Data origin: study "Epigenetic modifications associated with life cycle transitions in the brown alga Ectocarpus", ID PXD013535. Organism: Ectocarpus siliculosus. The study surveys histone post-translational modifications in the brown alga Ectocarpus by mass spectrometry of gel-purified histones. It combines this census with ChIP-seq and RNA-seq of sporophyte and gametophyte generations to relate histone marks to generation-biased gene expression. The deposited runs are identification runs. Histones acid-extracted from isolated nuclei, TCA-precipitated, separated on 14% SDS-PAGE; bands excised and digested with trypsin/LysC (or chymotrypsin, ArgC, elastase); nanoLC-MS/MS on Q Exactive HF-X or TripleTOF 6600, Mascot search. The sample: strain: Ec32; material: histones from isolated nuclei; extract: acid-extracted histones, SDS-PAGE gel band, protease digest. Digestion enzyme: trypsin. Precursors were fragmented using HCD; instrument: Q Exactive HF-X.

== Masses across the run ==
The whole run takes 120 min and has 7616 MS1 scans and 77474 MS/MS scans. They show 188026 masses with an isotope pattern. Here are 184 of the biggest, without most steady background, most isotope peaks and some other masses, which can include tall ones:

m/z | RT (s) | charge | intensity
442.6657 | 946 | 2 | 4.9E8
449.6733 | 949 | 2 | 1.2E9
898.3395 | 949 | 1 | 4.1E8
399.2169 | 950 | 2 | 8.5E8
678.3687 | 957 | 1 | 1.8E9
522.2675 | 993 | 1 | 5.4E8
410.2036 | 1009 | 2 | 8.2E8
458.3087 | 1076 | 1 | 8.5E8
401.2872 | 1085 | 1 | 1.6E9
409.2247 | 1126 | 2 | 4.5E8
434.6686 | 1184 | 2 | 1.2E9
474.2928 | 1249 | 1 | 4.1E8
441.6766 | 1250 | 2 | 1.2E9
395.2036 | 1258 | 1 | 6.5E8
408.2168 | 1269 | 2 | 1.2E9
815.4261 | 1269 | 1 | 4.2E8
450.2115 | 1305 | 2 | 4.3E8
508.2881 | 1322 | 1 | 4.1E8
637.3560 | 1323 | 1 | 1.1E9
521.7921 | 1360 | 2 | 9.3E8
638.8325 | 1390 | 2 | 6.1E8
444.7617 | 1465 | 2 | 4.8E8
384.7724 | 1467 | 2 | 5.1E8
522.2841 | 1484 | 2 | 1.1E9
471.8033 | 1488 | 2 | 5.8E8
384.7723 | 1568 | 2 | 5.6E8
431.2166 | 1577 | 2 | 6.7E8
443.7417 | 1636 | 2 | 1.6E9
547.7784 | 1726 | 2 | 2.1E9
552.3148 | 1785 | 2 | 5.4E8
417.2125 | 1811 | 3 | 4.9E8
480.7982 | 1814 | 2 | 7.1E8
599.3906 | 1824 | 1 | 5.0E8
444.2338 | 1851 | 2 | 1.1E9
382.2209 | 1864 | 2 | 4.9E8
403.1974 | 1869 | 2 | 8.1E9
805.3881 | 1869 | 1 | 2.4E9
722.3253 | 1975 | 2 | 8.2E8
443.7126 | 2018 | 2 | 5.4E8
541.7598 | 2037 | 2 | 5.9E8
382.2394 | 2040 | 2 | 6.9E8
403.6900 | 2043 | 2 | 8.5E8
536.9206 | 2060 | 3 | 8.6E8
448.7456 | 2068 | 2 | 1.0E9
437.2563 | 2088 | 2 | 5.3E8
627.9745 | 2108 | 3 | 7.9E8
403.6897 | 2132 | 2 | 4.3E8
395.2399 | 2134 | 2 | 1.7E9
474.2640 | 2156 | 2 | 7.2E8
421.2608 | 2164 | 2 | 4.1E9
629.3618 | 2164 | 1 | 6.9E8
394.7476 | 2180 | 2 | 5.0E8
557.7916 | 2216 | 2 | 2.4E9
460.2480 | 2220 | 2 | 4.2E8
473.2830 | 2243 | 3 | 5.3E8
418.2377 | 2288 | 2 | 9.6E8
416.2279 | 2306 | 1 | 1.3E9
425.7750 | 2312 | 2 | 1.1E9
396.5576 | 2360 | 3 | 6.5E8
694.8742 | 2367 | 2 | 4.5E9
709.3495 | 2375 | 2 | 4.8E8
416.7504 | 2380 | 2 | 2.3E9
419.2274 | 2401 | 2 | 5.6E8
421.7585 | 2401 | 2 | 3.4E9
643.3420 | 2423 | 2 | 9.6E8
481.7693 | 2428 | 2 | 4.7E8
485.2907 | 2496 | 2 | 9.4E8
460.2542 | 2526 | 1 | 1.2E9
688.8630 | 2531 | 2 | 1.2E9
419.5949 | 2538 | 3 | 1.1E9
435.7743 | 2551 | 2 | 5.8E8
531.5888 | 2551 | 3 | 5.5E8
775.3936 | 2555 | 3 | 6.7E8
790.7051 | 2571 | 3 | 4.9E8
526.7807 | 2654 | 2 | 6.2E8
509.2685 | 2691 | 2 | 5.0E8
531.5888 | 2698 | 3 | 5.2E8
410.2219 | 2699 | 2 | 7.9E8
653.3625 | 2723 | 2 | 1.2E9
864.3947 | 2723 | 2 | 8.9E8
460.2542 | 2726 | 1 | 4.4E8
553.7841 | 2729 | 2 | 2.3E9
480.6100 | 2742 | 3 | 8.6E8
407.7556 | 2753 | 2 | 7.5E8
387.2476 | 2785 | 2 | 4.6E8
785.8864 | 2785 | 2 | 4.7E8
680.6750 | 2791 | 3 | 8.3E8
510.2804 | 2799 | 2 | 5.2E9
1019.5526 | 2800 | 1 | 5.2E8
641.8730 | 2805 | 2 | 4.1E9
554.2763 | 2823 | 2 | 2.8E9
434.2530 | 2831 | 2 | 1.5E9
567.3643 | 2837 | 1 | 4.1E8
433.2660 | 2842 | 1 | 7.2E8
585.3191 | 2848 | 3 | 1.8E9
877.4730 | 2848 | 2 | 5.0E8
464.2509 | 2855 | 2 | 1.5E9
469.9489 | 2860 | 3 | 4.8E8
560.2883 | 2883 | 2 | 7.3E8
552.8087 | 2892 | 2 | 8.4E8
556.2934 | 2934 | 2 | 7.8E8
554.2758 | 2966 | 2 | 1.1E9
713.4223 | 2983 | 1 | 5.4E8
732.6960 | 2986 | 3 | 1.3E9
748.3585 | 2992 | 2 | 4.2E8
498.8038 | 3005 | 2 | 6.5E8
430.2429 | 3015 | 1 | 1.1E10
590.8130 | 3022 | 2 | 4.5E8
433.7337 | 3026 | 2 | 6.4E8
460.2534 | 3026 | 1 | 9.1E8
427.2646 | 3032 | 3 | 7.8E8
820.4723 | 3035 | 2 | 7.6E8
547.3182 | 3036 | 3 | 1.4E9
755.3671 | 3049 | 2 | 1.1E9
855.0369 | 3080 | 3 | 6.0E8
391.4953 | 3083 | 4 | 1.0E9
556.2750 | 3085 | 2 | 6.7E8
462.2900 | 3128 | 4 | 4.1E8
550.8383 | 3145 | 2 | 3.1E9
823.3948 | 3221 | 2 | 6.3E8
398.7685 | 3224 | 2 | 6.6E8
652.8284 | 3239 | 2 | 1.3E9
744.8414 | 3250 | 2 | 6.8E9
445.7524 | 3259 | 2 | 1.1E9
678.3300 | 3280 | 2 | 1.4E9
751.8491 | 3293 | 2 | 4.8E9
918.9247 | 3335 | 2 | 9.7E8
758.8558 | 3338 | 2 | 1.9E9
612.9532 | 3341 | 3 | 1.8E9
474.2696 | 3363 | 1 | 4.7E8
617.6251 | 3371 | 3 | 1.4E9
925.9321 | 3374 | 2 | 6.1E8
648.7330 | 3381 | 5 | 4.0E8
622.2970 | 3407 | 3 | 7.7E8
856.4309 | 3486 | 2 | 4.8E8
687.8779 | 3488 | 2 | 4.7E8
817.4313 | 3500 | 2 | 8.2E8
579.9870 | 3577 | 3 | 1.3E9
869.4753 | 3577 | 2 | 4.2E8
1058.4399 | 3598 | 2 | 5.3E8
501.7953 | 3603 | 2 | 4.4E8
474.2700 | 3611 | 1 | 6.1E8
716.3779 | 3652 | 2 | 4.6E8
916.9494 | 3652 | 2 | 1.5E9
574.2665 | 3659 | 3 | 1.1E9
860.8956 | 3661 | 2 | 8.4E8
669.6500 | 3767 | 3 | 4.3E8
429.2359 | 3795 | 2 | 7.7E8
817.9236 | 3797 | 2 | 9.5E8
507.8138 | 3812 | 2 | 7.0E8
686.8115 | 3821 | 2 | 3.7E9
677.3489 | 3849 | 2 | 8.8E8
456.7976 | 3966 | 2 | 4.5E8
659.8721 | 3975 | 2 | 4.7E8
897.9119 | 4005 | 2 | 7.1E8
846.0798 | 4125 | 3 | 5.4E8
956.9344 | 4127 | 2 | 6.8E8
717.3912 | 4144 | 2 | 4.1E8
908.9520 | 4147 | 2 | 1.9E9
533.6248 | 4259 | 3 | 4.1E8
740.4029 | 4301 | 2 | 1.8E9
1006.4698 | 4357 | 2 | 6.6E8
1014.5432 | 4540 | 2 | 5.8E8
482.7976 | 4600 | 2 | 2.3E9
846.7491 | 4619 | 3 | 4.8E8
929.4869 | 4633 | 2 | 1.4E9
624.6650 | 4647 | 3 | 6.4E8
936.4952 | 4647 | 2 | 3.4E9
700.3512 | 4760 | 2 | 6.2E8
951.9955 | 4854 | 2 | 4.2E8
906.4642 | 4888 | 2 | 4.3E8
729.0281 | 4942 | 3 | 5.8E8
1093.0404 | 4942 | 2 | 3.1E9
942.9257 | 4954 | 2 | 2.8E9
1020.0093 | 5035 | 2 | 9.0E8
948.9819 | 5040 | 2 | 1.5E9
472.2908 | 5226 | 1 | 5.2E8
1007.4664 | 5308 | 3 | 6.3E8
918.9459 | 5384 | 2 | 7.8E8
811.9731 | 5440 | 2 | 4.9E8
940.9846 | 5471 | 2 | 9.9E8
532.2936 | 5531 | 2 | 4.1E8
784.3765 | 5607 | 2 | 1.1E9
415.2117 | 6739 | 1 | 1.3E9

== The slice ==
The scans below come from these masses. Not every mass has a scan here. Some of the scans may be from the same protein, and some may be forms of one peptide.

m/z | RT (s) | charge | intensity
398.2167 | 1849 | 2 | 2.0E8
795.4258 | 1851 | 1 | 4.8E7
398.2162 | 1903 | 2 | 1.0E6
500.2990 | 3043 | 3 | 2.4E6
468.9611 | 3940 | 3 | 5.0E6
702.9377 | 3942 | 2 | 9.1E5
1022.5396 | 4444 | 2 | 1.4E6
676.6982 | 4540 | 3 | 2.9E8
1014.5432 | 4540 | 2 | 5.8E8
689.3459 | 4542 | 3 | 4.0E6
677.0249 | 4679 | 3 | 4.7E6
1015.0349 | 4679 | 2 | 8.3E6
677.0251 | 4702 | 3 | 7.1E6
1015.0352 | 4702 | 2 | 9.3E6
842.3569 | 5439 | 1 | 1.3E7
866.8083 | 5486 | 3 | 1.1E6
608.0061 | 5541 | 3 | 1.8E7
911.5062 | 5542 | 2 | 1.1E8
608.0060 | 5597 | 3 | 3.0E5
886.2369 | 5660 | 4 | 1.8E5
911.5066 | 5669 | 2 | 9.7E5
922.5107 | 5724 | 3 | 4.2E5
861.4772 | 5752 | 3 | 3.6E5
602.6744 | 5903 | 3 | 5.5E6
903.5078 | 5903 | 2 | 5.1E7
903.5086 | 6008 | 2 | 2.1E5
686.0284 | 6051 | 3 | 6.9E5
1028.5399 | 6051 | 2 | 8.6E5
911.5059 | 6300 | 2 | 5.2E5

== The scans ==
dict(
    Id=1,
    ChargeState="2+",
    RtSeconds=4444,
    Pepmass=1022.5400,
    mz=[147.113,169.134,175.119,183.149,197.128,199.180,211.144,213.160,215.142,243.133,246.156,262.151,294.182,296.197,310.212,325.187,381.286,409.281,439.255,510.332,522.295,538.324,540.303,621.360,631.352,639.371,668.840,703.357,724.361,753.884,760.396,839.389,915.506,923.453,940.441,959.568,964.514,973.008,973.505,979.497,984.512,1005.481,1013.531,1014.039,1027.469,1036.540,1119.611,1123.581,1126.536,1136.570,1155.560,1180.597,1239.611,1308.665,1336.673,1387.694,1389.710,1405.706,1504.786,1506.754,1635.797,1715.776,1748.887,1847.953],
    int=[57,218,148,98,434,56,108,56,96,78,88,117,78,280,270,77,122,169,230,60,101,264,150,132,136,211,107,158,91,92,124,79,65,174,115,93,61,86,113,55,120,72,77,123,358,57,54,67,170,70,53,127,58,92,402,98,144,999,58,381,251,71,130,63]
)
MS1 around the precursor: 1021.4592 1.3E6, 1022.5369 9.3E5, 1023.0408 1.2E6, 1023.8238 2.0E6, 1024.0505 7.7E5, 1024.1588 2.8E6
Interpretation: none found

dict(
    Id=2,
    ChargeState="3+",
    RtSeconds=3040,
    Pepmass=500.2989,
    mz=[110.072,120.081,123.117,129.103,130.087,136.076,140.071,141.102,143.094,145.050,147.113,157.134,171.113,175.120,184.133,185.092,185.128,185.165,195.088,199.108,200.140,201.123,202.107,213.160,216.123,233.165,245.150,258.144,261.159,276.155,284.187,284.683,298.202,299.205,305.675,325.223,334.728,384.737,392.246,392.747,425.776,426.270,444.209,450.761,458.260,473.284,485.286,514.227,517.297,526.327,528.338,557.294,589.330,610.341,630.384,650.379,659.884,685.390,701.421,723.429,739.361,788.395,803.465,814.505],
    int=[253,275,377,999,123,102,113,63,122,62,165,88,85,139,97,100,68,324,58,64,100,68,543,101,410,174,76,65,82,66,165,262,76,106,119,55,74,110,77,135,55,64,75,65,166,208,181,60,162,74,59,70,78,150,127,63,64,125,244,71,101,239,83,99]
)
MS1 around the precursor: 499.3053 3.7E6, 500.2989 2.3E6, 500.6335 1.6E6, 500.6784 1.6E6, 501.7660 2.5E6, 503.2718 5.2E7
Interpretation: AKEDLKIALGALEK
Match confidence: very high
From: Eukaryotic elongation factor-1 B gamma (EEF1Bgamma, D7G6C4)
Peaks accounted for:
y1-H2O: 129.103
y1-NH3: 130.087
y1: 147.113
b2: 200.140
y2-H2O: 258.144
y2: 276.155
b4: 444.209
y5: 517.297
b5: 557.294
y6: 630.384
y12++: 650.379
b6: 685.390
y7: 701.421
y8: 814.505

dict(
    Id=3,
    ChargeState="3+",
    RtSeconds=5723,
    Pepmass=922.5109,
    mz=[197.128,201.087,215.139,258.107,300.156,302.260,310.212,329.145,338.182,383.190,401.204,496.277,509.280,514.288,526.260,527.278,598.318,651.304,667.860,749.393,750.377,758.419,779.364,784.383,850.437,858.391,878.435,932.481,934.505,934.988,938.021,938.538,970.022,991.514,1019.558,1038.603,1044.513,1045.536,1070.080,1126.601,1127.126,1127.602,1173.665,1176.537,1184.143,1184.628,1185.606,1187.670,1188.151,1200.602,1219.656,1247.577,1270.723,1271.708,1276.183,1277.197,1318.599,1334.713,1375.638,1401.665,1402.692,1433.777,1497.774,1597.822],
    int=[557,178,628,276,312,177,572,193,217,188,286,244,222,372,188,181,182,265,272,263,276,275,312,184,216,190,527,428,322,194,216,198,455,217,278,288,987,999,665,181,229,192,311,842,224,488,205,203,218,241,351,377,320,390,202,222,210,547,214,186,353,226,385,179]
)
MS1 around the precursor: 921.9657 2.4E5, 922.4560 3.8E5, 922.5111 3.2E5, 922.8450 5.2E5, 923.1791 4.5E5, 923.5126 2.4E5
Interpretation: ITLADITVASALVYPM[+15.9949]KLVVSPEYR
Match confidence: very high
From: Eukaryotic elongation factor-1 B gamma (EEF1Bgamma, D7G6C4)
Peaks accounted for:
b2-H2O: 197.128
b2: 215.139
internal-LAD: 300.156
b3-H2O: 310.212
y2: 338.182
internal-TLAD: 401.204
b5-H2O: 496.277
b5: 514.288
y5: 651.304
y11++: 667.860
y12++: 749.393
y6: 750.377
y16++: 934.505
y17-CH4SO++: 938.021
y17++: 970.022
y18++: 1019.558
y19++: 1070.080
y10-CH4SO: 1173.665
y21++: 1184.143
y22++: 1219.656
y11-CH4SO: 1270.723
y23++: 1276.183
y11: 1334.713
y12-CH4SO: 1433.777
y12: 1497.774

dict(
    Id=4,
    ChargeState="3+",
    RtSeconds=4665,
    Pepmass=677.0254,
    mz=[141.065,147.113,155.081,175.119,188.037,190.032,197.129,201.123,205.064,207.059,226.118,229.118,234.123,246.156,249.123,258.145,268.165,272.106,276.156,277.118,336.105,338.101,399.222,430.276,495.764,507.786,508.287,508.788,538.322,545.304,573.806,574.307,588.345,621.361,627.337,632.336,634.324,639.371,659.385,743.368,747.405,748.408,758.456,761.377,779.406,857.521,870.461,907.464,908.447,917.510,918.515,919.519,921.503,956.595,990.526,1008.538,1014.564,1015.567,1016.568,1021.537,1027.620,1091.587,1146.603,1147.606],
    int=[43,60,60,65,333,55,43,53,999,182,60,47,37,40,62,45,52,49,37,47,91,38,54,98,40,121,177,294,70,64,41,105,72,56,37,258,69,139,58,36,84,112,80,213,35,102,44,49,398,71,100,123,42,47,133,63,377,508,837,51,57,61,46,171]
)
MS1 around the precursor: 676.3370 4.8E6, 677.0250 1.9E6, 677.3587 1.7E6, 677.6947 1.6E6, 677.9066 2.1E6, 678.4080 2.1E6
Interpretation: VPVLETPQGSIFESN[+0.9840]AIAR
Match confidence: very high
From: Eukaryotic elongation factor-1 B gamma (EEF1Bgamma, D7G6C4)
Peaks accounted for:
y1: 175.119
b2: 197.129
y2: 246.156
internal-GSI: 258.145
y4: 430.276
b5: 538.322
y5: 545.304
b6-H2O: 621.361
y6: 632.336
b6: 639.371
y7-H2O: 743.368
y7: 761.377
y8: 908.447
b9: 921.503
b10-H2O: 990.526
b10: 1008.538
y9: 1021.537

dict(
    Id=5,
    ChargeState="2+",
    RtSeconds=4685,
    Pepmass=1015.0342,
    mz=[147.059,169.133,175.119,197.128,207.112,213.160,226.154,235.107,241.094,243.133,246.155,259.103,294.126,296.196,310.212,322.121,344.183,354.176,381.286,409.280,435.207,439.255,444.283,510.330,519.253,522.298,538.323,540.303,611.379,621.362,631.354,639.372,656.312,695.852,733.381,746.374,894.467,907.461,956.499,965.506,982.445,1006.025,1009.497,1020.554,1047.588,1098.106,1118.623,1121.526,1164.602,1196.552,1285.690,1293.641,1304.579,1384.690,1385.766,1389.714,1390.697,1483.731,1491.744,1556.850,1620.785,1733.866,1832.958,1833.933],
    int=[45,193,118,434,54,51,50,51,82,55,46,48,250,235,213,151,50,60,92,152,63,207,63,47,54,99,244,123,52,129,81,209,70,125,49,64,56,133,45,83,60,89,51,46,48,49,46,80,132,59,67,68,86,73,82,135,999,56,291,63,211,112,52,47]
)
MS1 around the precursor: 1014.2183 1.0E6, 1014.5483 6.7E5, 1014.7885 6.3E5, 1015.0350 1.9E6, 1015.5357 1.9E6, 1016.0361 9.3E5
The same neutral mass as scan 4, in a different charge state and at about the same time. A modification may sit on another residue here, which would move the fragments between the two sites. Recurring here: that scan's b2, b5, b6, y1 and y2.
Interpretation: VPVLETPQ[+0.9840]GSIFESNAIAR
Match confidence: very high
From: Eukaryotic elongation factor-1 B gamma (EEF1Bgamma, D7G6C4)
Peaks accounted for:
a2: 169.133
y1: 175.119
b2: 197.128
internal-VL: 213.160
internal-LE: 243.133
y2: 246.155
b3: 296.196
internal-PVL: 310.212
internal-LET: 344.183
a4: 381.286
b4: 409.280
internal-PVLE: 439.255
a5: 510.330
b5: 538.323
internal-PVLET: 540.303
a6: 611.379
b6-H2O: 621.362
y6: 631.354
b6: 639.372
y13++: 695.852
y14++: 746.374
y8: 907.461
y18-H2O++: 956.499
y18++: 965.506
prec-H2O++: 1006.025
y9: 1020.554
y11: 1164.602
y12: 1293.641
y13: 1390.697
y14: 1491.744
y15: 1620.785
y16: 1733.866

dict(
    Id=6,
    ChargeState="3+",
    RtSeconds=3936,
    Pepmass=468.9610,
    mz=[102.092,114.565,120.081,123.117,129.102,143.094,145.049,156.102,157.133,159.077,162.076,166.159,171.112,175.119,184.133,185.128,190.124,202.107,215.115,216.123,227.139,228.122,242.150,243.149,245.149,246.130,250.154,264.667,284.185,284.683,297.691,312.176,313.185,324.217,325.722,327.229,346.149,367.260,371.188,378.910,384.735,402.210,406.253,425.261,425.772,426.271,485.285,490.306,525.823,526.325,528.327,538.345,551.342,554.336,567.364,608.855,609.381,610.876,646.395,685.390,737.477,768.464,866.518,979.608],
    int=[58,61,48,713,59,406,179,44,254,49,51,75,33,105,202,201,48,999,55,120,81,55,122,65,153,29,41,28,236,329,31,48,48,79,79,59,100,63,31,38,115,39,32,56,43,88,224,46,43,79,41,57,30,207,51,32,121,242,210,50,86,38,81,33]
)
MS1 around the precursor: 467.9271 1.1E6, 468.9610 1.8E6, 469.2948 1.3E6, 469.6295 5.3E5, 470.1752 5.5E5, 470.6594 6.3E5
Interpretation: IALGALEKALLHR
Match confidence: very high
From: Eukaryotic elongation factor-1 B gamma (EEF1Bgamma, D7G6C4)
Peaks accounted for:
a2: 157.133
y1: 175.119
b2: 185.128
internal-ALG: 242.150
y2: 312.176
internal-ALGA: 313.185
y3: 425.261
b5: 426.271
y8++: 490.306
y9++: 525.823
y4: 538.345
y10++: 554.336
y5: 609.381
y11++: 610.876
y12++: 646.395
y6: 737.477
y7: 866.518
y8: 979.608

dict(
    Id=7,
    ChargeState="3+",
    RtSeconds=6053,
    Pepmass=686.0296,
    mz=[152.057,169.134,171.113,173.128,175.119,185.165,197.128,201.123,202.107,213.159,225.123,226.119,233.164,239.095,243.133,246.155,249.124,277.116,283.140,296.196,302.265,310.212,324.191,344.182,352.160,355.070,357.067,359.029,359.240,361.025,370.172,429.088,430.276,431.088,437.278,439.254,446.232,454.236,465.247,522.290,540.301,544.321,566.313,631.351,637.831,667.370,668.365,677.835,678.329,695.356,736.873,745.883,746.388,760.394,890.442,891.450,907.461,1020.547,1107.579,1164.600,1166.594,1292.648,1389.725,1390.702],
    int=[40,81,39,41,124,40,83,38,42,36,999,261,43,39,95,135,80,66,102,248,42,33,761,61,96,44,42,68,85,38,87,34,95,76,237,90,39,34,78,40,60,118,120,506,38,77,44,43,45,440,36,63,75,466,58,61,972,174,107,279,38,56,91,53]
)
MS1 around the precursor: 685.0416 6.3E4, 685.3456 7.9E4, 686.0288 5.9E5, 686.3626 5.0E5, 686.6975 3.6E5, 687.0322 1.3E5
Against scan 4, this peptide measures about 27.01 Da heavier. Recurring here: scan 4's y1, y2 and y4.
Interpretation: [+27.9949]-VPVLETPQGSIFESNAIAR
Match confidence: moderate
From: Eukaryotic elongation factor-1 B gamma (EEF1Bgamma, D7G6C4), if the peptide is right
Peaks accounted for:
internal-SI-CO: 173.128
y1: 175.119
internal-VL-CO: 185.165
a2: 197.128
internal-SI: 201.123
internal-VL: 213.159
b2: 225.123
internal-PQ: 226.119
internal-LE: 243.133
y2: 246.155
internal-FE-CO: 249.124
internal-FE: 277.116
internal-PQG: 283.140
a3: 296.196
internal-PVL: 310.212
b3: 324.191
internal-LET: 344.182
y3: 359.240
internal-PQGS: 370.172
y4: 430.276
b4: 437.278
internal-PVLE: 439.254
y8++: 454.236
internal-PVLET: 540.301
y5: 544.321
b5: 566.313
y6: 631.351
y12-H2O++: 637.831
b6: 667.370
y13++: 695.356
y14-H2O++: 736.873
y14++: 745.883
y14++ iso1: 746.388
y7: 760.394
y8-NH3: 890.442
y8-NH3 iso1: 891.450
y8: 907.461
y9: 1020.547
y10: 1107.579
y11: 1164.600
y12: 1292.648
y13: 1389.725

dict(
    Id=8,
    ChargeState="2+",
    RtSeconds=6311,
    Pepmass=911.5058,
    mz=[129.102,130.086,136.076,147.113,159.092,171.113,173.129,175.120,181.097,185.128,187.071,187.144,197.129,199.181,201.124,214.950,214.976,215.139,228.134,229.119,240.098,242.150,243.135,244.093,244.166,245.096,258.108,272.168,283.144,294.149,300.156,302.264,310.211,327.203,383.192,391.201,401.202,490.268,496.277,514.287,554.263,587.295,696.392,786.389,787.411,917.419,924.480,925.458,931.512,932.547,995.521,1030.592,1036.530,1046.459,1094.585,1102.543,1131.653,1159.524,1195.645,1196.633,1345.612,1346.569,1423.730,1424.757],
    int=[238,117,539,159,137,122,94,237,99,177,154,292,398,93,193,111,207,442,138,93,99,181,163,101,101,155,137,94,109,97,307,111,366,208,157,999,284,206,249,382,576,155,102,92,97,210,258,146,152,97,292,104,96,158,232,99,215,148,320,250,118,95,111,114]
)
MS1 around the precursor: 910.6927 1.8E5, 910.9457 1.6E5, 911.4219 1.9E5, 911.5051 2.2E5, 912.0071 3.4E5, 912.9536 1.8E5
Against scan 3, the neutral mass is about 943.51 Da lighter. Shared peaks include scan 3's b2 and b5. Moved by the same mass: that scan's y11 to 391.201 (y3 here), y12 to 554.263 (y4 here).
Interpretation: ITLADITVASALVYPM[+15.9949]K
Match confidence: very high
From: Eukaryotic elongation factor-1 B gamma (EEF1Bgamma, D7G6C4)
Peaks accounted for:
y1-H2O: 129.102
y1-NH3: 130.086
imm. Y: 136.076
y1: 147.113
internal-VA: 171.113
internal-TV-CO: 173.129
internal-LA: 185.128
internal-AD: 187.071
a2: 187.144
b2-H2O: 197.129
internal-TV: 201.124
b2: 215.139
internal-DI: 229.119
internal-PM[+15.9949]: 245.096
y2: 294.149
internal-LAD: 300.156
b3-H2O: 310.211
y3-CH4SO: 327.203
y3: 391.201
internal-TLAD: 401.202
y4-CH4SO: 490.268
b5-H2O: 496.277
b5: 514.287
y4: 554.263
y8: 924.480
y9: 995.521
y10-CH4SO: 1030.592
y10: 1094.585
y11: 1195.645
y13: 1423.730

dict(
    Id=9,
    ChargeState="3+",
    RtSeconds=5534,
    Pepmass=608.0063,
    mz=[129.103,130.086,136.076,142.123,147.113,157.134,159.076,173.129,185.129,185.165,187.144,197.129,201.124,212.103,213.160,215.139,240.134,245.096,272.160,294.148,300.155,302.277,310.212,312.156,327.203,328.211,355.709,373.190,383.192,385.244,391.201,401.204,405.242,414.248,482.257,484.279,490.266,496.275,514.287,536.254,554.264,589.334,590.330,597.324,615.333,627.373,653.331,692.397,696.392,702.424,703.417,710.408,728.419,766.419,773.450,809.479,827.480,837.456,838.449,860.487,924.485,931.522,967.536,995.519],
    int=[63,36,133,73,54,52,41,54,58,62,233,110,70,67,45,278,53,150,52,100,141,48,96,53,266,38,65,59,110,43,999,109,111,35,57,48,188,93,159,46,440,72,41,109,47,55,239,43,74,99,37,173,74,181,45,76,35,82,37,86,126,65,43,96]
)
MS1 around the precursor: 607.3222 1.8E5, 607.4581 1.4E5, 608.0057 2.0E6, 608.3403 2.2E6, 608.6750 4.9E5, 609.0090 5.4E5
Same neutral mass as scan 8, in a different charge state, but 13 min earlier. Recurring here: scan 8's b2, b5, y1, y2, y3, y4, y8 and y9.
Interpretation: ITLADITVASALVYPM[+15.9949]K
Match confidence: very high
From: Eukaryotic elongation factor-1 B gamma (EEF1Bgamma, D7G6C4)
Peaks accounted for:
y1-H2O: 129.103
y1-NH3: 130.086
imm. Y: 136.076
y1: 147.113
internal-LA-CO: 157.134
internal-AS: 159.076
internal-TV-CO: 173.129
internal-LA: 185.129
internal-LV-CO: 185.165
a2: 187.144
b2-H2O: 197.129
internal-TV: 201.124
internal-LV: 213.160
b2: 215.139
internal-PM[+15.9949]: 245.096
internal-TVA: 272.160
y2: 294.148
internal-LAD: 300.155
b3-H2O: 310.212
y3-CH4SO: 327.203
y3-H2O: 373.190
internal-ITVA: 385.244
y3: 391.201
internal-TLAD: 401.204
y4-CH4SO: 490.266
b5-H2O: 496.275
b5: 514.287
y4-H2O: 536.254
y4: 554.264
y5-CH4SO: 589.334
b6: 627.373
y5: 653.331
b7-H2O: 710.408
b7: 728.419
y6: 766.419
b8-H2O: 809.479
b8: 827.480
y7: 837.456
y8-CH4SO: 860.487
y8: 924.485
y9-CH4SO: 931.522
b10-H2O: 967.536
y9: 995.519

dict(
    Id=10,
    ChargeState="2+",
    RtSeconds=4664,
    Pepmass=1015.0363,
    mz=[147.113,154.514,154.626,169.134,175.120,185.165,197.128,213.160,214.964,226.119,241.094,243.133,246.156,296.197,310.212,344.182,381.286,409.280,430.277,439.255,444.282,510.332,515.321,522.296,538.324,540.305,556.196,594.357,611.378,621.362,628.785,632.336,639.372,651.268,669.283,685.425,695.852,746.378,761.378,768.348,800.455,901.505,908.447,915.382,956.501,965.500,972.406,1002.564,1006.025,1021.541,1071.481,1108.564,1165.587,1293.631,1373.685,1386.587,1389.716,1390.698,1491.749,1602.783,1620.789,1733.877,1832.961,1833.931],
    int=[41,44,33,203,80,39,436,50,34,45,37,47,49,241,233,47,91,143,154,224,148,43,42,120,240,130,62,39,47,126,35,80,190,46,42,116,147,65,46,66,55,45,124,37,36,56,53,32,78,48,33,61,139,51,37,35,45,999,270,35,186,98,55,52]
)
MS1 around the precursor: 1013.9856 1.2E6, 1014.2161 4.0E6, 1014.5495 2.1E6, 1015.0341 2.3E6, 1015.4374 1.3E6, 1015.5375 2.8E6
The same neutral mass as scan 4, in a different charge state and at about the same time. Shared peaks include that scan's b6, y1, y2, y4, y6, y7, y8 and y9.
Interpretation: VPVLETPQGSIFESN[+0.9840]AIAR
Match confidence: very high
From: Eukaryotic elongation factor-1 B gamma (EEF1Bgamma, D7G6C4)
Peaks accounted for:
a2: 169.134
y1: 175.120
internal-VL-CO: 185.165
b2: 197.128
internal-VL: 213.160
internal-PQ: 226.119
internal-LE: 243.133
y2: 246.156
b3: 296.197
internal-PVL: 310.212
internal-LET: 344.182
a4: 381.286
b4: 409.280
y4: 430.277
internal-PVLE: 439.255
a5: 510.332
b5: 538.324
internal-PVLET: 540.305
a6: 611.378
b6-H2O: 621.362
y6: 632.336
b6: 639.372
y13++: 695.852
y14++: 746.378
y7: 761.378
y8: 908.447
y18-H2O++: 956.501
y18++: 965.500
prec-H2O++: 1006.025
y9: 1021.541
y10: 1108.564
y11: 1165.587
y13: 1390.698
y14: 1491.749
y15-H2O: 1602.783
y15: 1620.789
y16: 1733.877

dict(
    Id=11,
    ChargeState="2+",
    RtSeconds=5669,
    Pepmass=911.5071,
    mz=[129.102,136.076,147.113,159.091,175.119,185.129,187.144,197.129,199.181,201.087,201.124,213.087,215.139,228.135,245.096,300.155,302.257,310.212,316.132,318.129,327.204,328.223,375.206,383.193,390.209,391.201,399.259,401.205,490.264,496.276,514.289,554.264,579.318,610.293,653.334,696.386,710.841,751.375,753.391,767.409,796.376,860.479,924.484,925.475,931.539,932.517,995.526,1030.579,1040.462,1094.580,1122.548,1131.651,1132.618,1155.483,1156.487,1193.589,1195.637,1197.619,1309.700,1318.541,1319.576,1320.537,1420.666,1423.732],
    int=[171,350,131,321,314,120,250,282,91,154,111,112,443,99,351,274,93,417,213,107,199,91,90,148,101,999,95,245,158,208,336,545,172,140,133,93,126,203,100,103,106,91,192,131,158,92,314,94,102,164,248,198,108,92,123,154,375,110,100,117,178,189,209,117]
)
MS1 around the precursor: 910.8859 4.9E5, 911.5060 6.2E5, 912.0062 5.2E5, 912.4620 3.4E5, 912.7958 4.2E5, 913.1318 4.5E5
The same neutral mass as scan 9, in a different charge state, but 2 min later. Recurring here: that scan's b2, b5, y1, y3, y4, y5, y8 and y9.
Interpretation: ITLADITVASALVYPM[+15.9949]K
Match confidence: very high
From: Eukaryotic elongation factor-1 B gamma (EEF1Bgamma, D7G6C4)
Peaks accounted for:
y1-H2O: 129.102
imm. Y: 136.076
y1: 147.113
internal-LA: 185.129
a2: 187.144
b2-H2O: 197.129
internal-TV: 201.124
b2: 215.139
internal-PM[+15.9949]: 245.096
internal-LAD: 300.155
b3-H2O: 310.212
y3-CH4SO: 327.204
b3: 328.223
y3: 391.201
b4: 399.259
internal-TLAD: 401.205
y4-CH4SO: 490.264
b5-H2O: 496.276
b5: 514.289
y4: 554.264
y5: 653.334
y8: 924.484
y9: 995.526
y10: 1094.580
y11: 1195.637

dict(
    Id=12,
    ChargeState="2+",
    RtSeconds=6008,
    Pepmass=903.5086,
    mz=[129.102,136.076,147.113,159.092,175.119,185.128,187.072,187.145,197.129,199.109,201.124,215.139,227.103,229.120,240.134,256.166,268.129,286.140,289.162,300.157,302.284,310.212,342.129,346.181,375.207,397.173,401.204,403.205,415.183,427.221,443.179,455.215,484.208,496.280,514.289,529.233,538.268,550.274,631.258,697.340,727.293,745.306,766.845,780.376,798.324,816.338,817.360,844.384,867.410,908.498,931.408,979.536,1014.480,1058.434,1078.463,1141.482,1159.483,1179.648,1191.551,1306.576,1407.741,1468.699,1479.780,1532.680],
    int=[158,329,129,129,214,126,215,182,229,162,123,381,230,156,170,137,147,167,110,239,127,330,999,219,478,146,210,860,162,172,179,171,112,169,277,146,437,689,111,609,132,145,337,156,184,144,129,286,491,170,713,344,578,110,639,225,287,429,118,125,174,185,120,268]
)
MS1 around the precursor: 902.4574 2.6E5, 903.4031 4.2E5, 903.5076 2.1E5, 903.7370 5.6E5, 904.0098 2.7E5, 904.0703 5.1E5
Compared with scan 8, this peptide measures about 15.99 Da lighter. Recurring here: that scan's b2, b5 and y1. Moved by the same mass: scan 8's y3 to 375.207, y4 to 538.268, y8 to 908.498, y9 to 979.536, y11 to 1179.648.
Interpretation: ITLADITVASALVYPMK
Match confidence: very high
From: Eukaryotic elongation factor-1 B gamma (EEF1Bgamma, D7G6C4)
Peaks accounted for:
y1-H2O: 129.102
imm. Y: 136.076
y1: 147.113
a2: 187.145
b2-H2O: 197.129
b2: 215.139
internal-LAD: 300.157
b3-H2O: 310.212
y3: 375.207
internal-TLAD: 401.204
b5-H2O: 496.280
b5: 514.289
y4: 538.268
y8: 908.498
y9: 979.536
y11: 1179.648
y13: 1407.741

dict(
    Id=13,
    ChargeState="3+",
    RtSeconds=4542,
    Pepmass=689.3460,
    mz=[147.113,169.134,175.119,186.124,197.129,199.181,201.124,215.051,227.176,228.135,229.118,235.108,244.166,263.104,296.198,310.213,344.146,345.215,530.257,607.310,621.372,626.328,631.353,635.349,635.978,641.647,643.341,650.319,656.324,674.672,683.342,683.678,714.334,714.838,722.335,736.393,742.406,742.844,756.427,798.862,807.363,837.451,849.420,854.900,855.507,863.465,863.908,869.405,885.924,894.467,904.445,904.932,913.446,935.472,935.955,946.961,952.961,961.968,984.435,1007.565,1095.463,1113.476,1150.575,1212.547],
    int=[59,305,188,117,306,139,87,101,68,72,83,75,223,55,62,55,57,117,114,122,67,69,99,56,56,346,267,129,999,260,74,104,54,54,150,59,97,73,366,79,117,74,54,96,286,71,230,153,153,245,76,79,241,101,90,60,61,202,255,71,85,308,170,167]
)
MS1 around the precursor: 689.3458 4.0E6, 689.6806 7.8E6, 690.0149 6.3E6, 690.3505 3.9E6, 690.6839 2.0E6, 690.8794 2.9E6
Interpretation: VPVLETPQGSIFESNAIAR, carrying a calcium ion in place of two protons (+37.947 Da) at an undetermined site
Match confidence: very low
From: Eukaryotic elongation factor-1 B gamma (EEF1Bgamma, D7G6C4), if the peptide is right
Peaks accounted for:
a2: 169.134
y1: 175.119
b2: 197.129
b3: 296.198
y6: 631.353
y18+++: 656.324
prec-H2O+++: 683.342
prec-NH3+++: 683.678
y16++: 885.924

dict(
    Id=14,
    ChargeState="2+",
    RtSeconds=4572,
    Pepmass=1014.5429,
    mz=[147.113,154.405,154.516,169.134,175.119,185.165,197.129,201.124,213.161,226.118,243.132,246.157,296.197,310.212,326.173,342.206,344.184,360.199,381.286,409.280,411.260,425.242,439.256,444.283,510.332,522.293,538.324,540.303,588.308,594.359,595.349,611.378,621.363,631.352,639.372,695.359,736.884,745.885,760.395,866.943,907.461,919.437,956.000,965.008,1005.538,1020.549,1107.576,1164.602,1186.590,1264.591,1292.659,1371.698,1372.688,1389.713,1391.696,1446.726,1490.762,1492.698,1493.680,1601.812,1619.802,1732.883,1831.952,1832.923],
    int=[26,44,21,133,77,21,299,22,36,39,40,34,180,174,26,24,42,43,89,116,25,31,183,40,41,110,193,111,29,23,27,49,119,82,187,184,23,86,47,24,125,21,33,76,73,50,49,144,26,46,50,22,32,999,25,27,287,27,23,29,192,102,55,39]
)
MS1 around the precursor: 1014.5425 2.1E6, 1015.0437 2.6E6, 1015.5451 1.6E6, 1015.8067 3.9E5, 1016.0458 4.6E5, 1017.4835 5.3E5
Relative to scan 5, the neutral mass is about 0.98 Da lighter. Shared peaks include scan 5's b5, b6, y1, y2, y6, y8, y9 and y11. Moved by the same mass, divided by the ion's charge: scan 5's y12 to 1292.659, y13 to 1389.713, y13++ to 695.359, y14 to 1490.762, y14++ to 745.885.
Interpretation: VPVLETPQGSIFESNAIAR
Match confidence: very high
From: Eukaryotic elongation factor-1 B gamma (EEF1Bgamma, D7G6C4)
Peaks accounted for:
a2: 169.134
y1: 175.119
internal-VL-CO: 185.165
b2: 197.129
internal-SI: 201.124
internal-VL: 213.161
internal-PQ: 226.118
internal-LE: 243.132
y2: 246.157
b3: 296.197
internal-PVL: 310.212
internal-LET-H2O: 326.173
internal-LET: 344.184
a4: 381.286
b4: 409.280
internal-PVLE: 439.256
a5: 510.332
b5: 538.324
internal-PVLET: 540.303
a6: 611.378
b6-H2O: 621.363
y6: 631.352
b6: 639.372
y13++: 695.359
y14-H2O++: 736.884
y14++: 745.885
y7: 760.395
y16++: 866.943
y8: 907.461
y18-H2O++: 956.000
y18++: 965.008
prec-H2O++: 1005.538
y9: 1020.549
y10: 1107.576
y11: 1164.602
y12: 1292.659
y13-H2O: 1371.698
y13-NH3: 1372.688
y13: 1389.713
y14: 1490.762
y15: 1619.802
y16: 1732.883
y17: 1831.952

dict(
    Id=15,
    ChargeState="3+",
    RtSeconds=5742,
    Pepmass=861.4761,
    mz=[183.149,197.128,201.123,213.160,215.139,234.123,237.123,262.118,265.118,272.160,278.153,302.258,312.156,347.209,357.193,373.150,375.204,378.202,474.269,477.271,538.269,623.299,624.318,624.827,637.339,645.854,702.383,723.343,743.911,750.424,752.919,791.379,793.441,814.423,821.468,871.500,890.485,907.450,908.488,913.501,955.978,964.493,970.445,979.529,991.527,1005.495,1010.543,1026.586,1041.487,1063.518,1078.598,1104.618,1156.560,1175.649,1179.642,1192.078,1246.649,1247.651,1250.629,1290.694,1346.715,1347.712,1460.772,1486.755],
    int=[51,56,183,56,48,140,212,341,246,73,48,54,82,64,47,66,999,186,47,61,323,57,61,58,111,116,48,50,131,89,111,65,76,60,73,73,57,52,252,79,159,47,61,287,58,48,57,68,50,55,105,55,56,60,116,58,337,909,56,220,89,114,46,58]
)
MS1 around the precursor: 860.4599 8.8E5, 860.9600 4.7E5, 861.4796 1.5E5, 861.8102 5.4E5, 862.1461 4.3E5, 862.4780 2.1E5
Compared with scan 12, the neutral mass is about 776.40 Da heavier. Recurring here: that scan's y3, y4, y8, y9 and y11. Moved by the same mass: scan 12's b5 to 1290.694 (b12 here).
Interpretation: TYLVGDKITLADITVASALVYPMK
Match confidence: very high
From: Eukaryotic elongation factor-1 B gamma (EEF1Bgamma, D7G6C4)
Peaks accounted for:
internal-IT-H2O: 197.128
internal-TV: 201.123
internal-LV: 213.160
internal-IT: 215.139
a2: 237.123
b2: 265.118
internal-TVA: 272.160
y2: 278.153
y3-H2O: 357.193
y3: 375.204
b3: 378.202
b4: 477.271
y4: 538.269
y5: 637.339
b12++: 645.854
b13++: 702.383
b14-H2O++: 743.911
y6: 750.424
b14++: 752.919
b15-H2O++: 793.441
y7: 821.468
b8: 890.485
y8: 908.488
y9: 979.529
y10: 1078.598
b10: 1104.618
y11: 1179.642
b12: 1290.694
y14-H2O: 1460.772

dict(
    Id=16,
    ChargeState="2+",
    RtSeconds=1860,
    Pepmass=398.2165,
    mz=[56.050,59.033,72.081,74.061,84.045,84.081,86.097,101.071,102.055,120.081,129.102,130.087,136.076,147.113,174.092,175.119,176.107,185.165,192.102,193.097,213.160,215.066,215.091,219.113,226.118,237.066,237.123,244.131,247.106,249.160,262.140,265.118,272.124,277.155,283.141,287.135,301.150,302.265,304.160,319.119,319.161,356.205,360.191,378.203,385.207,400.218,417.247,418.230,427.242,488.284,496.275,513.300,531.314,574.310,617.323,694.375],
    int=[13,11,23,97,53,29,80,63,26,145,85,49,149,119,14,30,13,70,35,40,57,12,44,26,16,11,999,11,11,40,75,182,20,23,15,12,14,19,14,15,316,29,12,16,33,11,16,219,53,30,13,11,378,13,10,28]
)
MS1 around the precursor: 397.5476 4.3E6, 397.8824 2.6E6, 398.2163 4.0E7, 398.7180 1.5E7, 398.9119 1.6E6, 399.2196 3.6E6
Interpretation: TYLVGDK
Match confidence: very high
From: Eukaryotic elongation factor-1 B gamma (EEF1Bgamma, D7G6C4)
Peaks accounted for:
imm. V: 72.081
a1: 74.061
imm. K-NH3: 84.081
imm. L/I: 86.097
y1-H2O: 129.102
y1-NH3: 130.087
imm. Y: 136.076
y1: 147.113
internal-LV-CO: 185.165
internal-LV: 213.160
a2: 237.123
y2-H2O: 244.131
b2-H2O: 247.106
internal-YL-CO: 249.160
y2: 262.140
b2: 265.118
internal-VGD: 272.124
internal-YL: 277.155
y3-H2O: 301.150
y3: 319.161
b3-H2O: 360.191
b3: 378.203
internal-LVGD: 385.207
y4-H2O: 400.218
y4: 418.230
y5-H2O: 513.300
y5: 531.314
y6: 694.375

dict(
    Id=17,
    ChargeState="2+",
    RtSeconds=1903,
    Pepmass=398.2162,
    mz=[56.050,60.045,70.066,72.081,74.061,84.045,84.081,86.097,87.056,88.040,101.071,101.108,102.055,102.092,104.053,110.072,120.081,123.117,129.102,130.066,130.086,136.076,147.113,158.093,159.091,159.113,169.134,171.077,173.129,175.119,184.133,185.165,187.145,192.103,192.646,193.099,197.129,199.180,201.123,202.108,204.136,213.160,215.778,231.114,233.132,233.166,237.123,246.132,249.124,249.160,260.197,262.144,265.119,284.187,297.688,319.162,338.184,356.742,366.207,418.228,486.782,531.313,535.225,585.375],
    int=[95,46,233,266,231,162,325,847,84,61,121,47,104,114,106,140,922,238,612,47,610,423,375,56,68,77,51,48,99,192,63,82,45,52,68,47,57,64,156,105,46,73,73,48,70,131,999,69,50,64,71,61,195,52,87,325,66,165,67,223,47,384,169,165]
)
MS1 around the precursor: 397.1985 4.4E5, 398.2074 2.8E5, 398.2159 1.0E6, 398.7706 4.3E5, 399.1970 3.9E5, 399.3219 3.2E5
Same precursor as scan 16. Recurring here: that scan's b2, y1, y2, y3, y4 and y5.
Interpretation: TYLVGDK
Match confidence: very high
From: Eukaryotic elongation factor-1 B gamma (EEF1Bgamma, D7G6C4)
Peaks accounted for:
imm. V: 72.081
a1: 74.061
imm. K-NH3: 84.081
imm. L/I: 86.097
imm. D: 88.040
imm. K: 101.108
y1-H2O: 129.102
y1-NH3: 130.086
imm. Y: 136.076
y1: 147.113
internal-LV-CO: 185.165
internal-LV: 213.160
a2: 237.123
y2: 262.144
b2: 265.119
y3: 319.162
y4: 418.228
y5: 531.313

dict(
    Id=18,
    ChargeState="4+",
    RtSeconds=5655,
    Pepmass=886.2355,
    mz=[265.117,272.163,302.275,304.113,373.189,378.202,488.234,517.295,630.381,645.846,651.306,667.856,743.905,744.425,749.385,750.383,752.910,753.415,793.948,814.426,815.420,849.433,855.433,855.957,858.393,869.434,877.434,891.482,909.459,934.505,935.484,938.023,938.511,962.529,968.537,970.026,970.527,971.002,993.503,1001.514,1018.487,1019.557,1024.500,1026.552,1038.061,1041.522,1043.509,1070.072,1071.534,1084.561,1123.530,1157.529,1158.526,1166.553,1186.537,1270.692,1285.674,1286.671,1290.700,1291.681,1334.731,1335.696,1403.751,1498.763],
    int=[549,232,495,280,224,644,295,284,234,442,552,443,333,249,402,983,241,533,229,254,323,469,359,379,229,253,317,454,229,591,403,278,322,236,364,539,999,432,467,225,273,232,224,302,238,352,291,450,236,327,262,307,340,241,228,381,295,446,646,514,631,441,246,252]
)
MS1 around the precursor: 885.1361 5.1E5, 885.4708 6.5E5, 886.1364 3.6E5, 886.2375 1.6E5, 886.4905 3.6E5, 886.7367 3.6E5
Against scan 3, the neutral mass is about 776.40 Da heavier. The peaks in common include scan 3's y6, y11, y11++, y12++, y16++, y17++, y18++ and y19++. Shifted by that mass: that scan's b5 to 1290.700 (b12 here).
Interpretation: TYLVGDKITLADITVASALVYPM[+15.9949]KLVVSPEYR
Match confidence: high
From: Eukaryotic elongation factor-1 B gamma (EEF1Bgamma, D7G6C4)
Peaks accounted for:
b2: 265.117
internal-PM[+15.9949]K: 373.189
b3: 378.202
b12++: 645.846
y5: 651.306
y11++: 667.856
b14-H2O++: 743.905
y12++: 749.385
y6: 750.383
b14++: 752.910
b15-NH3++: 793.948
y7: 849.433
y16++: 934.505
y17-CH4SO++: 938.023
y8: 962.529
y17++: 970.026
y17++ iso1: 970.527
y18++: 1019.557
y19++: 1070.072
b12: 1290.700
y11: 1334.731
b13: 1403.751
Probably mixed in: TSDIAPGELVGVTQDGQELLIAADLK (3+), giving b3 304.113, b5 488.234, y5 517.295, y6 630.381

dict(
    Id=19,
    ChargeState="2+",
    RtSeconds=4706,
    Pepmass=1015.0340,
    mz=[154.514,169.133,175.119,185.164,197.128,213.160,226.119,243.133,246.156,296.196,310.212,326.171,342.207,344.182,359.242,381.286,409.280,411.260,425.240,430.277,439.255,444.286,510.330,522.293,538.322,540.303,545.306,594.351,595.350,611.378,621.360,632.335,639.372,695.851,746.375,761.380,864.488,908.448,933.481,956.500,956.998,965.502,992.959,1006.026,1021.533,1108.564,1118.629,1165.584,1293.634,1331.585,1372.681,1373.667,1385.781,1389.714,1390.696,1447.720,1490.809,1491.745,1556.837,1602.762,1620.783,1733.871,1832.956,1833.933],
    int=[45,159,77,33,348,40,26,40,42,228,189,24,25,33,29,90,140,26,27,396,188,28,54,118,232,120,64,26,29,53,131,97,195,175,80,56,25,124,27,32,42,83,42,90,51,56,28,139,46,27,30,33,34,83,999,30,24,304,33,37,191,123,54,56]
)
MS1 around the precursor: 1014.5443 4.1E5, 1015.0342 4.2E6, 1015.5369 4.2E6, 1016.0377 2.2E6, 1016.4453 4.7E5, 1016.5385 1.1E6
Same precursor as scan 5 and at about the same time. A modification may sit on another residue here, which would move the fragments between the two sites. The peaks in common include that scan's y12, y13, y13++, y14, y14++, y15, y16 and y18++.
Interpretation: VPVLETPQGSIFESN[+0.9840]AIAR
Match confidence: very high
From: Eukaryotic elongation factor-1 B gamma (EEF1Bgamma, D7G6C4)
Peaks accounted for:
a2: 169.133
y1: 175.119
internal-VL-CO: 185.164
b2: 197.128
internal-VL: 213.160
internal-PQ: 226.119
internal-LE: 243.133
y2: 246.156
b3: 296.196
internal-PVL: 310.212
internal-LET-H2O: 326.171
internal-LET: 344.182
y3: 359.242
a4: 381.286
b4: 409.280
y4: 430.277
internal-PVLE: 439.255
a5: 510.330
b5: 538.322
internal-PVLET: 540.303
y5: 545.306
a6: 611.378
b6-H2O: 621.360
y6: 632.335
b6: 639.372
y13++: 695.851
y14++: 746.375
y7: 761.380
b8: 864.488
y8: 908.448
y18-H2O++: 956.500
y18-H2O++ iso1: 956.998
y18++: 965.502
prec-H2O++: 1006.026
y9: 1021.533
y10: 1108.564
y11: 1165.584
y12: 1293.634
y13-H2O: 1372.681
y13-NH3: 1373.667
y13: 1390.696
y14: 1491.745
y15-H2O: 1602.762
y15: 1620.783
y16: 1733.871

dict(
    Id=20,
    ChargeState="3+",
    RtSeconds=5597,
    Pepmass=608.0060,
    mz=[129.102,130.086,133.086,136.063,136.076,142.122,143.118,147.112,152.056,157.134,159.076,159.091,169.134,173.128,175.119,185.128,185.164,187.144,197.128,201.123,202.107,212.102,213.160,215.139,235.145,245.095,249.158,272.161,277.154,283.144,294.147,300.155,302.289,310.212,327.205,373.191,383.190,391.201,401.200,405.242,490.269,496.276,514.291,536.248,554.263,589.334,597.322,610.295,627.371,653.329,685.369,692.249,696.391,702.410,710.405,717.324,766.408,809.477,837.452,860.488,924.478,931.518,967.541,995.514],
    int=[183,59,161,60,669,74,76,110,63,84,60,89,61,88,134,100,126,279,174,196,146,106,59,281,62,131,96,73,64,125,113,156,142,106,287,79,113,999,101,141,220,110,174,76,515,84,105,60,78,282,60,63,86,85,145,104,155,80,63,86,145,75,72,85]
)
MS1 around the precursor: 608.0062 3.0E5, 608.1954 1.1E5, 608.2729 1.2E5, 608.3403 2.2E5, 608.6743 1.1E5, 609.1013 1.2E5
The same neutral mass as scan 8, in a different charge state, but 12 min earlier. Recurring here: scan 8's b2, b5, y1, y2, y3, y4, y8 and y9.
Interpretation: ITLADITVASALVYPM[+15.9949]K
Match confidence: very high
From: Eukaryotic elongation factor-1 B gamma (EEF1Bgamma, D7G6C4)
Peaks accounted for:
y1-H2O: 129.102
y1-NH3: 130.086
imm. Y: 136.076
y1: 147.112
internal-LA-CO: 157.134
internal-AS: 159.076
internal-TV-CO: 173.128
internal-LA: 185.128
internal-LV-CO: 185.164
a2: 187.144
b2-H2O: 197.128
internal-TV: 201.123
internal-LV: 213.160
b2: 215.139
internal-PM[+15.9949]: 245.095
internal-TVA: 272.161
y2: 294.147
internal-LAD: 300.155
b3-H2O: 310.212
y3-H2O: 373.191
y3: 391.201
internal-TLAD: 401.200
b5-H2O: 496.276
b5: 514.291
y4: 554.263
y5-CH4SO: 589.334
b6: 627.371
y5: 653.329
b7-H2O: 710.405
y6: 766.408
b8-H2O: 809.477
y7: 837.452
y8-CH4SO: 860.488
y8: 924.478
y9-CH4SO: 931.518
b10-H2O: 967.541
y9: 995.514

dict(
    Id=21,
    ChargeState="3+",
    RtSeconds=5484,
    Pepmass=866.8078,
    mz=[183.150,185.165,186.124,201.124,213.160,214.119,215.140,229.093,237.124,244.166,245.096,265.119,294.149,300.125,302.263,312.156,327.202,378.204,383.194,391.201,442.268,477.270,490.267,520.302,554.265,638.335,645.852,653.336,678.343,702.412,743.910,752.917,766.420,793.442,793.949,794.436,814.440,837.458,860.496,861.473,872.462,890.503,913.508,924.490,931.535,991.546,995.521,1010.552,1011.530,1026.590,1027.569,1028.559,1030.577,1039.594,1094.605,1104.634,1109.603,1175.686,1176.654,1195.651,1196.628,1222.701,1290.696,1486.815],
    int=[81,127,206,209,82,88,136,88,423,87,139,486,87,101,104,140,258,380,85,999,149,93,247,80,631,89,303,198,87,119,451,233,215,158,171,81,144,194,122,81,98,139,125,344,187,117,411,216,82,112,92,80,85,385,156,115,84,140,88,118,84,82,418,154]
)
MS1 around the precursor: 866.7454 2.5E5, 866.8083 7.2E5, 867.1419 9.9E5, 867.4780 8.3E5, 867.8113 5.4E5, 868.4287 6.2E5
Compared with scan 15, this peptide measures about 16.00 Da heavier. Recurring here: that scan's b2, b3, b4, b8, b10, b12, b12++ and b14++. Shifted by that mass: scan 15's y2 to 294.149, y3 to 391.201, y4 to 554.265, y5 to 653.336, y6 to 766.420.
Interpretation: TYLVGDKITLADITVASALVYPM[+15.9949]K
Match confidence: very high
From: Eukaryotic elongation factor-1 B gamma (EEF1Bgamma, D7G6C4)
Peaks accounted for:
internal-LV-CO: 185.165
internal-TV: 201.124
internal-LV: 213.160
internal-IT: 215.140
a2: 237.124
internal-PM[+15.9949]: 245.096
b2: 265.119
y2: 294.149
y3-CH4SO: 327.202
b3: 378.204
y3: 391.201
b4: 477.270
y4-CH4SO: 490.267
y4: 554.265
b12++: 645.852
y5: 653.336
b14-H2O++: 743.910
b14++: 752.917
y6: 766.420
b15-H2O++: 793.442
b15-NH3++: 793.949
y7: 837.458
y8-CH4SO: 860.496
b8: 890.503
y8: 924.490
b9: 991.546
y9: 995.521
y10: 1094.605
b10: 1104.634
b11: 1175.686
y11: 1195.651
b12: 1290.696
b14-H2O: 1486.815

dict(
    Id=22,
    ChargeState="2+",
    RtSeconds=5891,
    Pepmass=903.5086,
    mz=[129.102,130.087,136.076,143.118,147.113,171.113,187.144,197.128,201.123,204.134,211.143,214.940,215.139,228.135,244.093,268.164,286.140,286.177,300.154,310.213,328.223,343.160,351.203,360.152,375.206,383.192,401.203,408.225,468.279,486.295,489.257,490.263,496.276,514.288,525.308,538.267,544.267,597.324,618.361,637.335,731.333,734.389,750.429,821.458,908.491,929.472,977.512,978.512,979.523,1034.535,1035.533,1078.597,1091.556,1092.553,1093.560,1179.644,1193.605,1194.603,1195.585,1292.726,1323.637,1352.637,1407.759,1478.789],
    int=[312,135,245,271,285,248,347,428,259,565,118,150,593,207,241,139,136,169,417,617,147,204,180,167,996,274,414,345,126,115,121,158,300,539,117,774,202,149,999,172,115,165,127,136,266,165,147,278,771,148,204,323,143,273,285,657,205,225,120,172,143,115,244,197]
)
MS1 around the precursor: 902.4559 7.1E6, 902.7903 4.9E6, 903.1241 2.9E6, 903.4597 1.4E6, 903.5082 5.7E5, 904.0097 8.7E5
The same precursor as scan 12, but 2 min earlier. The peaks in common include that scan's b5, y1, y3, y4, y8, y9, y11 and y13.
Interpretation: ITLADITVASALVYPMK
Match confidence: very high
From: Eukaryotic elongation factor-1 B gamma (EEF1Bgamma, D7G6C4)
Peaks accounted for:
y1-H2O: 129.102
y1-NH3: 130.087
imm. Y: 136.076
y1: 147.113
a2: 187.144
b2-H2O: 197.128
internal-TV: 201.123
b2: 215.139
internal-TLA-H2O: 268.164
internal-TLA: 286.177
internal-LAD: 300.154
b3-H2O: 310.213
b3: 328.223
y3: 375.206
internal-TLAD: 401.203
a5: 486.295
y9++: 490.263
b5-H2O: 496.276
b5: 514.288
y4: 538.267
y5: 637.335
y6: 750.429
y7: 821.458
y8: 908.491
y9: 979.523
y10: 1078.597
y11: 1179.644
y12: 1292.726
y13: 1407.759
y14: 1478.789
Probably mixed in: AVSTNAVDGLVGADIETGGPFDPLGFGK (3+), giving b2 171.113, y2 204.134, y3 351.203, y4 408.225, y6 618.361, y9 977.512, y10 1034.535, y11 1091.556

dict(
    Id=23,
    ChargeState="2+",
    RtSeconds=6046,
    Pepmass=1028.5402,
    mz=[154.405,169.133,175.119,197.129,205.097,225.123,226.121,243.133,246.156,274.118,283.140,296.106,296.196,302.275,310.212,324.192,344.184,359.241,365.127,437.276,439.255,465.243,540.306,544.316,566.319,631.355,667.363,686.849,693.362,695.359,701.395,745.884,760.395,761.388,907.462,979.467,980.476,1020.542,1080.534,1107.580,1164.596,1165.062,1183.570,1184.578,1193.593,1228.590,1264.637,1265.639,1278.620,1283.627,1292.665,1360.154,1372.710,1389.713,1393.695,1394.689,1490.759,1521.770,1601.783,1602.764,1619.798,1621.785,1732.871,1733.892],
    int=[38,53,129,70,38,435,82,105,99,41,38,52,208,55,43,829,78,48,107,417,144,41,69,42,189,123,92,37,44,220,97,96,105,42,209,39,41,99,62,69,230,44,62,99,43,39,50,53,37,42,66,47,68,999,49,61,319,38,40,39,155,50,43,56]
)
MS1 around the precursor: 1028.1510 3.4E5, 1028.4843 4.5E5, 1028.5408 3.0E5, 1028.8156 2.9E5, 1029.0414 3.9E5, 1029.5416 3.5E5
Relative to scan 14, the neutral mass is about 27.99 Da heavier. Shared peaks include that scan's y11, y12, y13, y13++, y14, y14++, y15 and y16. Shifted by that mass: that scan's b2 to 225.123, b3 to 324.192, b4 to 437.276, b5 to 566.319, b6 to 667.363.
Interpretation: [+27.9949]-VPVLETPQGSIFESNAIAR
Match confidence: high
From: Eukaryotic elongation factor-1 B gamma (EEF1Bgamma, D7G6C4)
Peaks accounted for:
y1: 175.119
a2: 197.129
b2: 225.123
internal-PQ: 226.121
internal-LE: 243.133
y2: 246.156
internal-PQG: 283.140
a3: 296.196
internal-PVL: 310.212
b3: 324.192
internal-LET: 344.184
y3: 359.241
b4: 437.276
internal-PVLE: 439.255
internal-PVLET: 540.306
y5: 544.316
b5: 566.319
y6: 631.355
b6: 667.363
y13-NH3++: 686.849
y13++: 695.359
y14++: 745.884
y7: 760.395
y8: 907.462
y9: 1020.542
y10: 1107.580
y11: 1164.596
y12: 1292.665
y13: 1389.713
y14: 1490.759
y15-H2O: 1601.783
y15-NH3: 1602.764
y15: 1619.798
y16: 1732.871

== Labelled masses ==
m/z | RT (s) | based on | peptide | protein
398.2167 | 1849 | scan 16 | TYLVGDK | EEF1Bgamma
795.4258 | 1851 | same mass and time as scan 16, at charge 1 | TYLVGDK | EEF1Bgamma
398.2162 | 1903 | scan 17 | TYLVGDK | EEF1Bgamma
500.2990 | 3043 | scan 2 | AKEDLKIALGALEK | EEF1Bgamma
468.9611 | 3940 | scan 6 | IALGALEKALLHR | EEF1Bgamma
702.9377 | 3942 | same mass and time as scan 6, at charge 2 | IALGALEKALLHR | EEF1Bgamma
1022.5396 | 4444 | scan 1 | unknown | -
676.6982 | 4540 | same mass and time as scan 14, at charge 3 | VPVLETPQGSIFESNAIAR | EEF1Bgamma
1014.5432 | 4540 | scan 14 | VPVLETPQGSIFESNAIAR | EEF1Bgamma
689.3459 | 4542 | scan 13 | VPVLETPQGSIFESNAIAR, carrying a calcium ion in place of two protons (+37.947 Da) at an undetermined site (only a guess) | EEF1Bgamma, if the peptide is right
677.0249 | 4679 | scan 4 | VPVLETPQGSIFESN[+0.9840]AIAR | EEF1Bgamma
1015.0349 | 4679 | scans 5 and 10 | VPVLETPQ[+0.9840]GSIFESNAIAR | EEF1Bgamma
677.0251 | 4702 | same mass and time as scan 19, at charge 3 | VPVLETPQGSIFESN[+0.9840]AIAR | EEF1Bgamma
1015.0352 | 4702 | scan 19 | VPVLETPQGSIFESN[+0.9840]AIAR | EEF1Bgamma
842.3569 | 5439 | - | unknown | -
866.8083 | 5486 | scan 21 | TYLVGDKITLADITVASALVYPM[+15.9949]K | EEF1Bgamma
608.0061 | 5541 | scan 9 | ITLADITVASALVYPM[+15.9949]K | EEF1Bgamma
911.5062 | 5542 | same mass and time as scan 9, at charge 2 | ITLADITVASALVYPM[+15.9949]K | EEF1Bgamma
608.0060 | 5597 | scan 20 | ITLADITVASALVYPM[+15.9949]K | EEF1Bgamma
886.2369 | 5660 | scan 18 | TYLVGDKITLADITVASALVYPM[+15.9949]KLVVSPEYR | EEF1Bgamma
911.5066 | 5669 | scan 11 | ITLADITVASALVYPM[+15.9949]K | EEF1Bgamma
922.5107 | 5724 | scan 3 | ITLADITVASALVYPM[+15.9949]KLVVSPEYR | EEF1Bgamma
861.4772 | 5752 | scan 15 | TYLVGDKITLADITVASALVYPMK | EEF1Bgamma
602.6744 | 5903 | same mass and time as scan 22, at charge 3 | ITLADITVASALVYPMK | EEF1Bgamma
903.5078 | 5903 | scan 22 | ITLADITVASALVYPMK | EEF1Bgamma
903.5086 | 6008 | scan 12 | ITLADITVASALVYPMK | EEF1Bgamma
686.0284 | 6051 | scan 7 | [+27.9949]-VPVLETPQGSIFESNAIAR (uncertain) | EEF1Bgamma, if the peptide is right
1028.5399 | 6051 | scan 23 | [+27.9949]-VPVLETPQGSIFESNAIAR | EEF1Bgamma
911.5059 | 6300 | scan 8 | ITLADITVASALVYPM[+15.9949]K | EEF1Bgamma

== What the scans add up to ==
- Scans 2, 3, 4, 5, 6, 8, 9, 10, 11, 12, 14, 15, 16, 17, 18, 19, 20, 21, 22 and 23: 8 peptides of Eukaryotic elongation factor-1 B gamma (EEF1Bgamma, D7G6C4). These scans cover residues 53-71 and 129-179 of its 420 residues. Scans 7 and 13 may belong here too.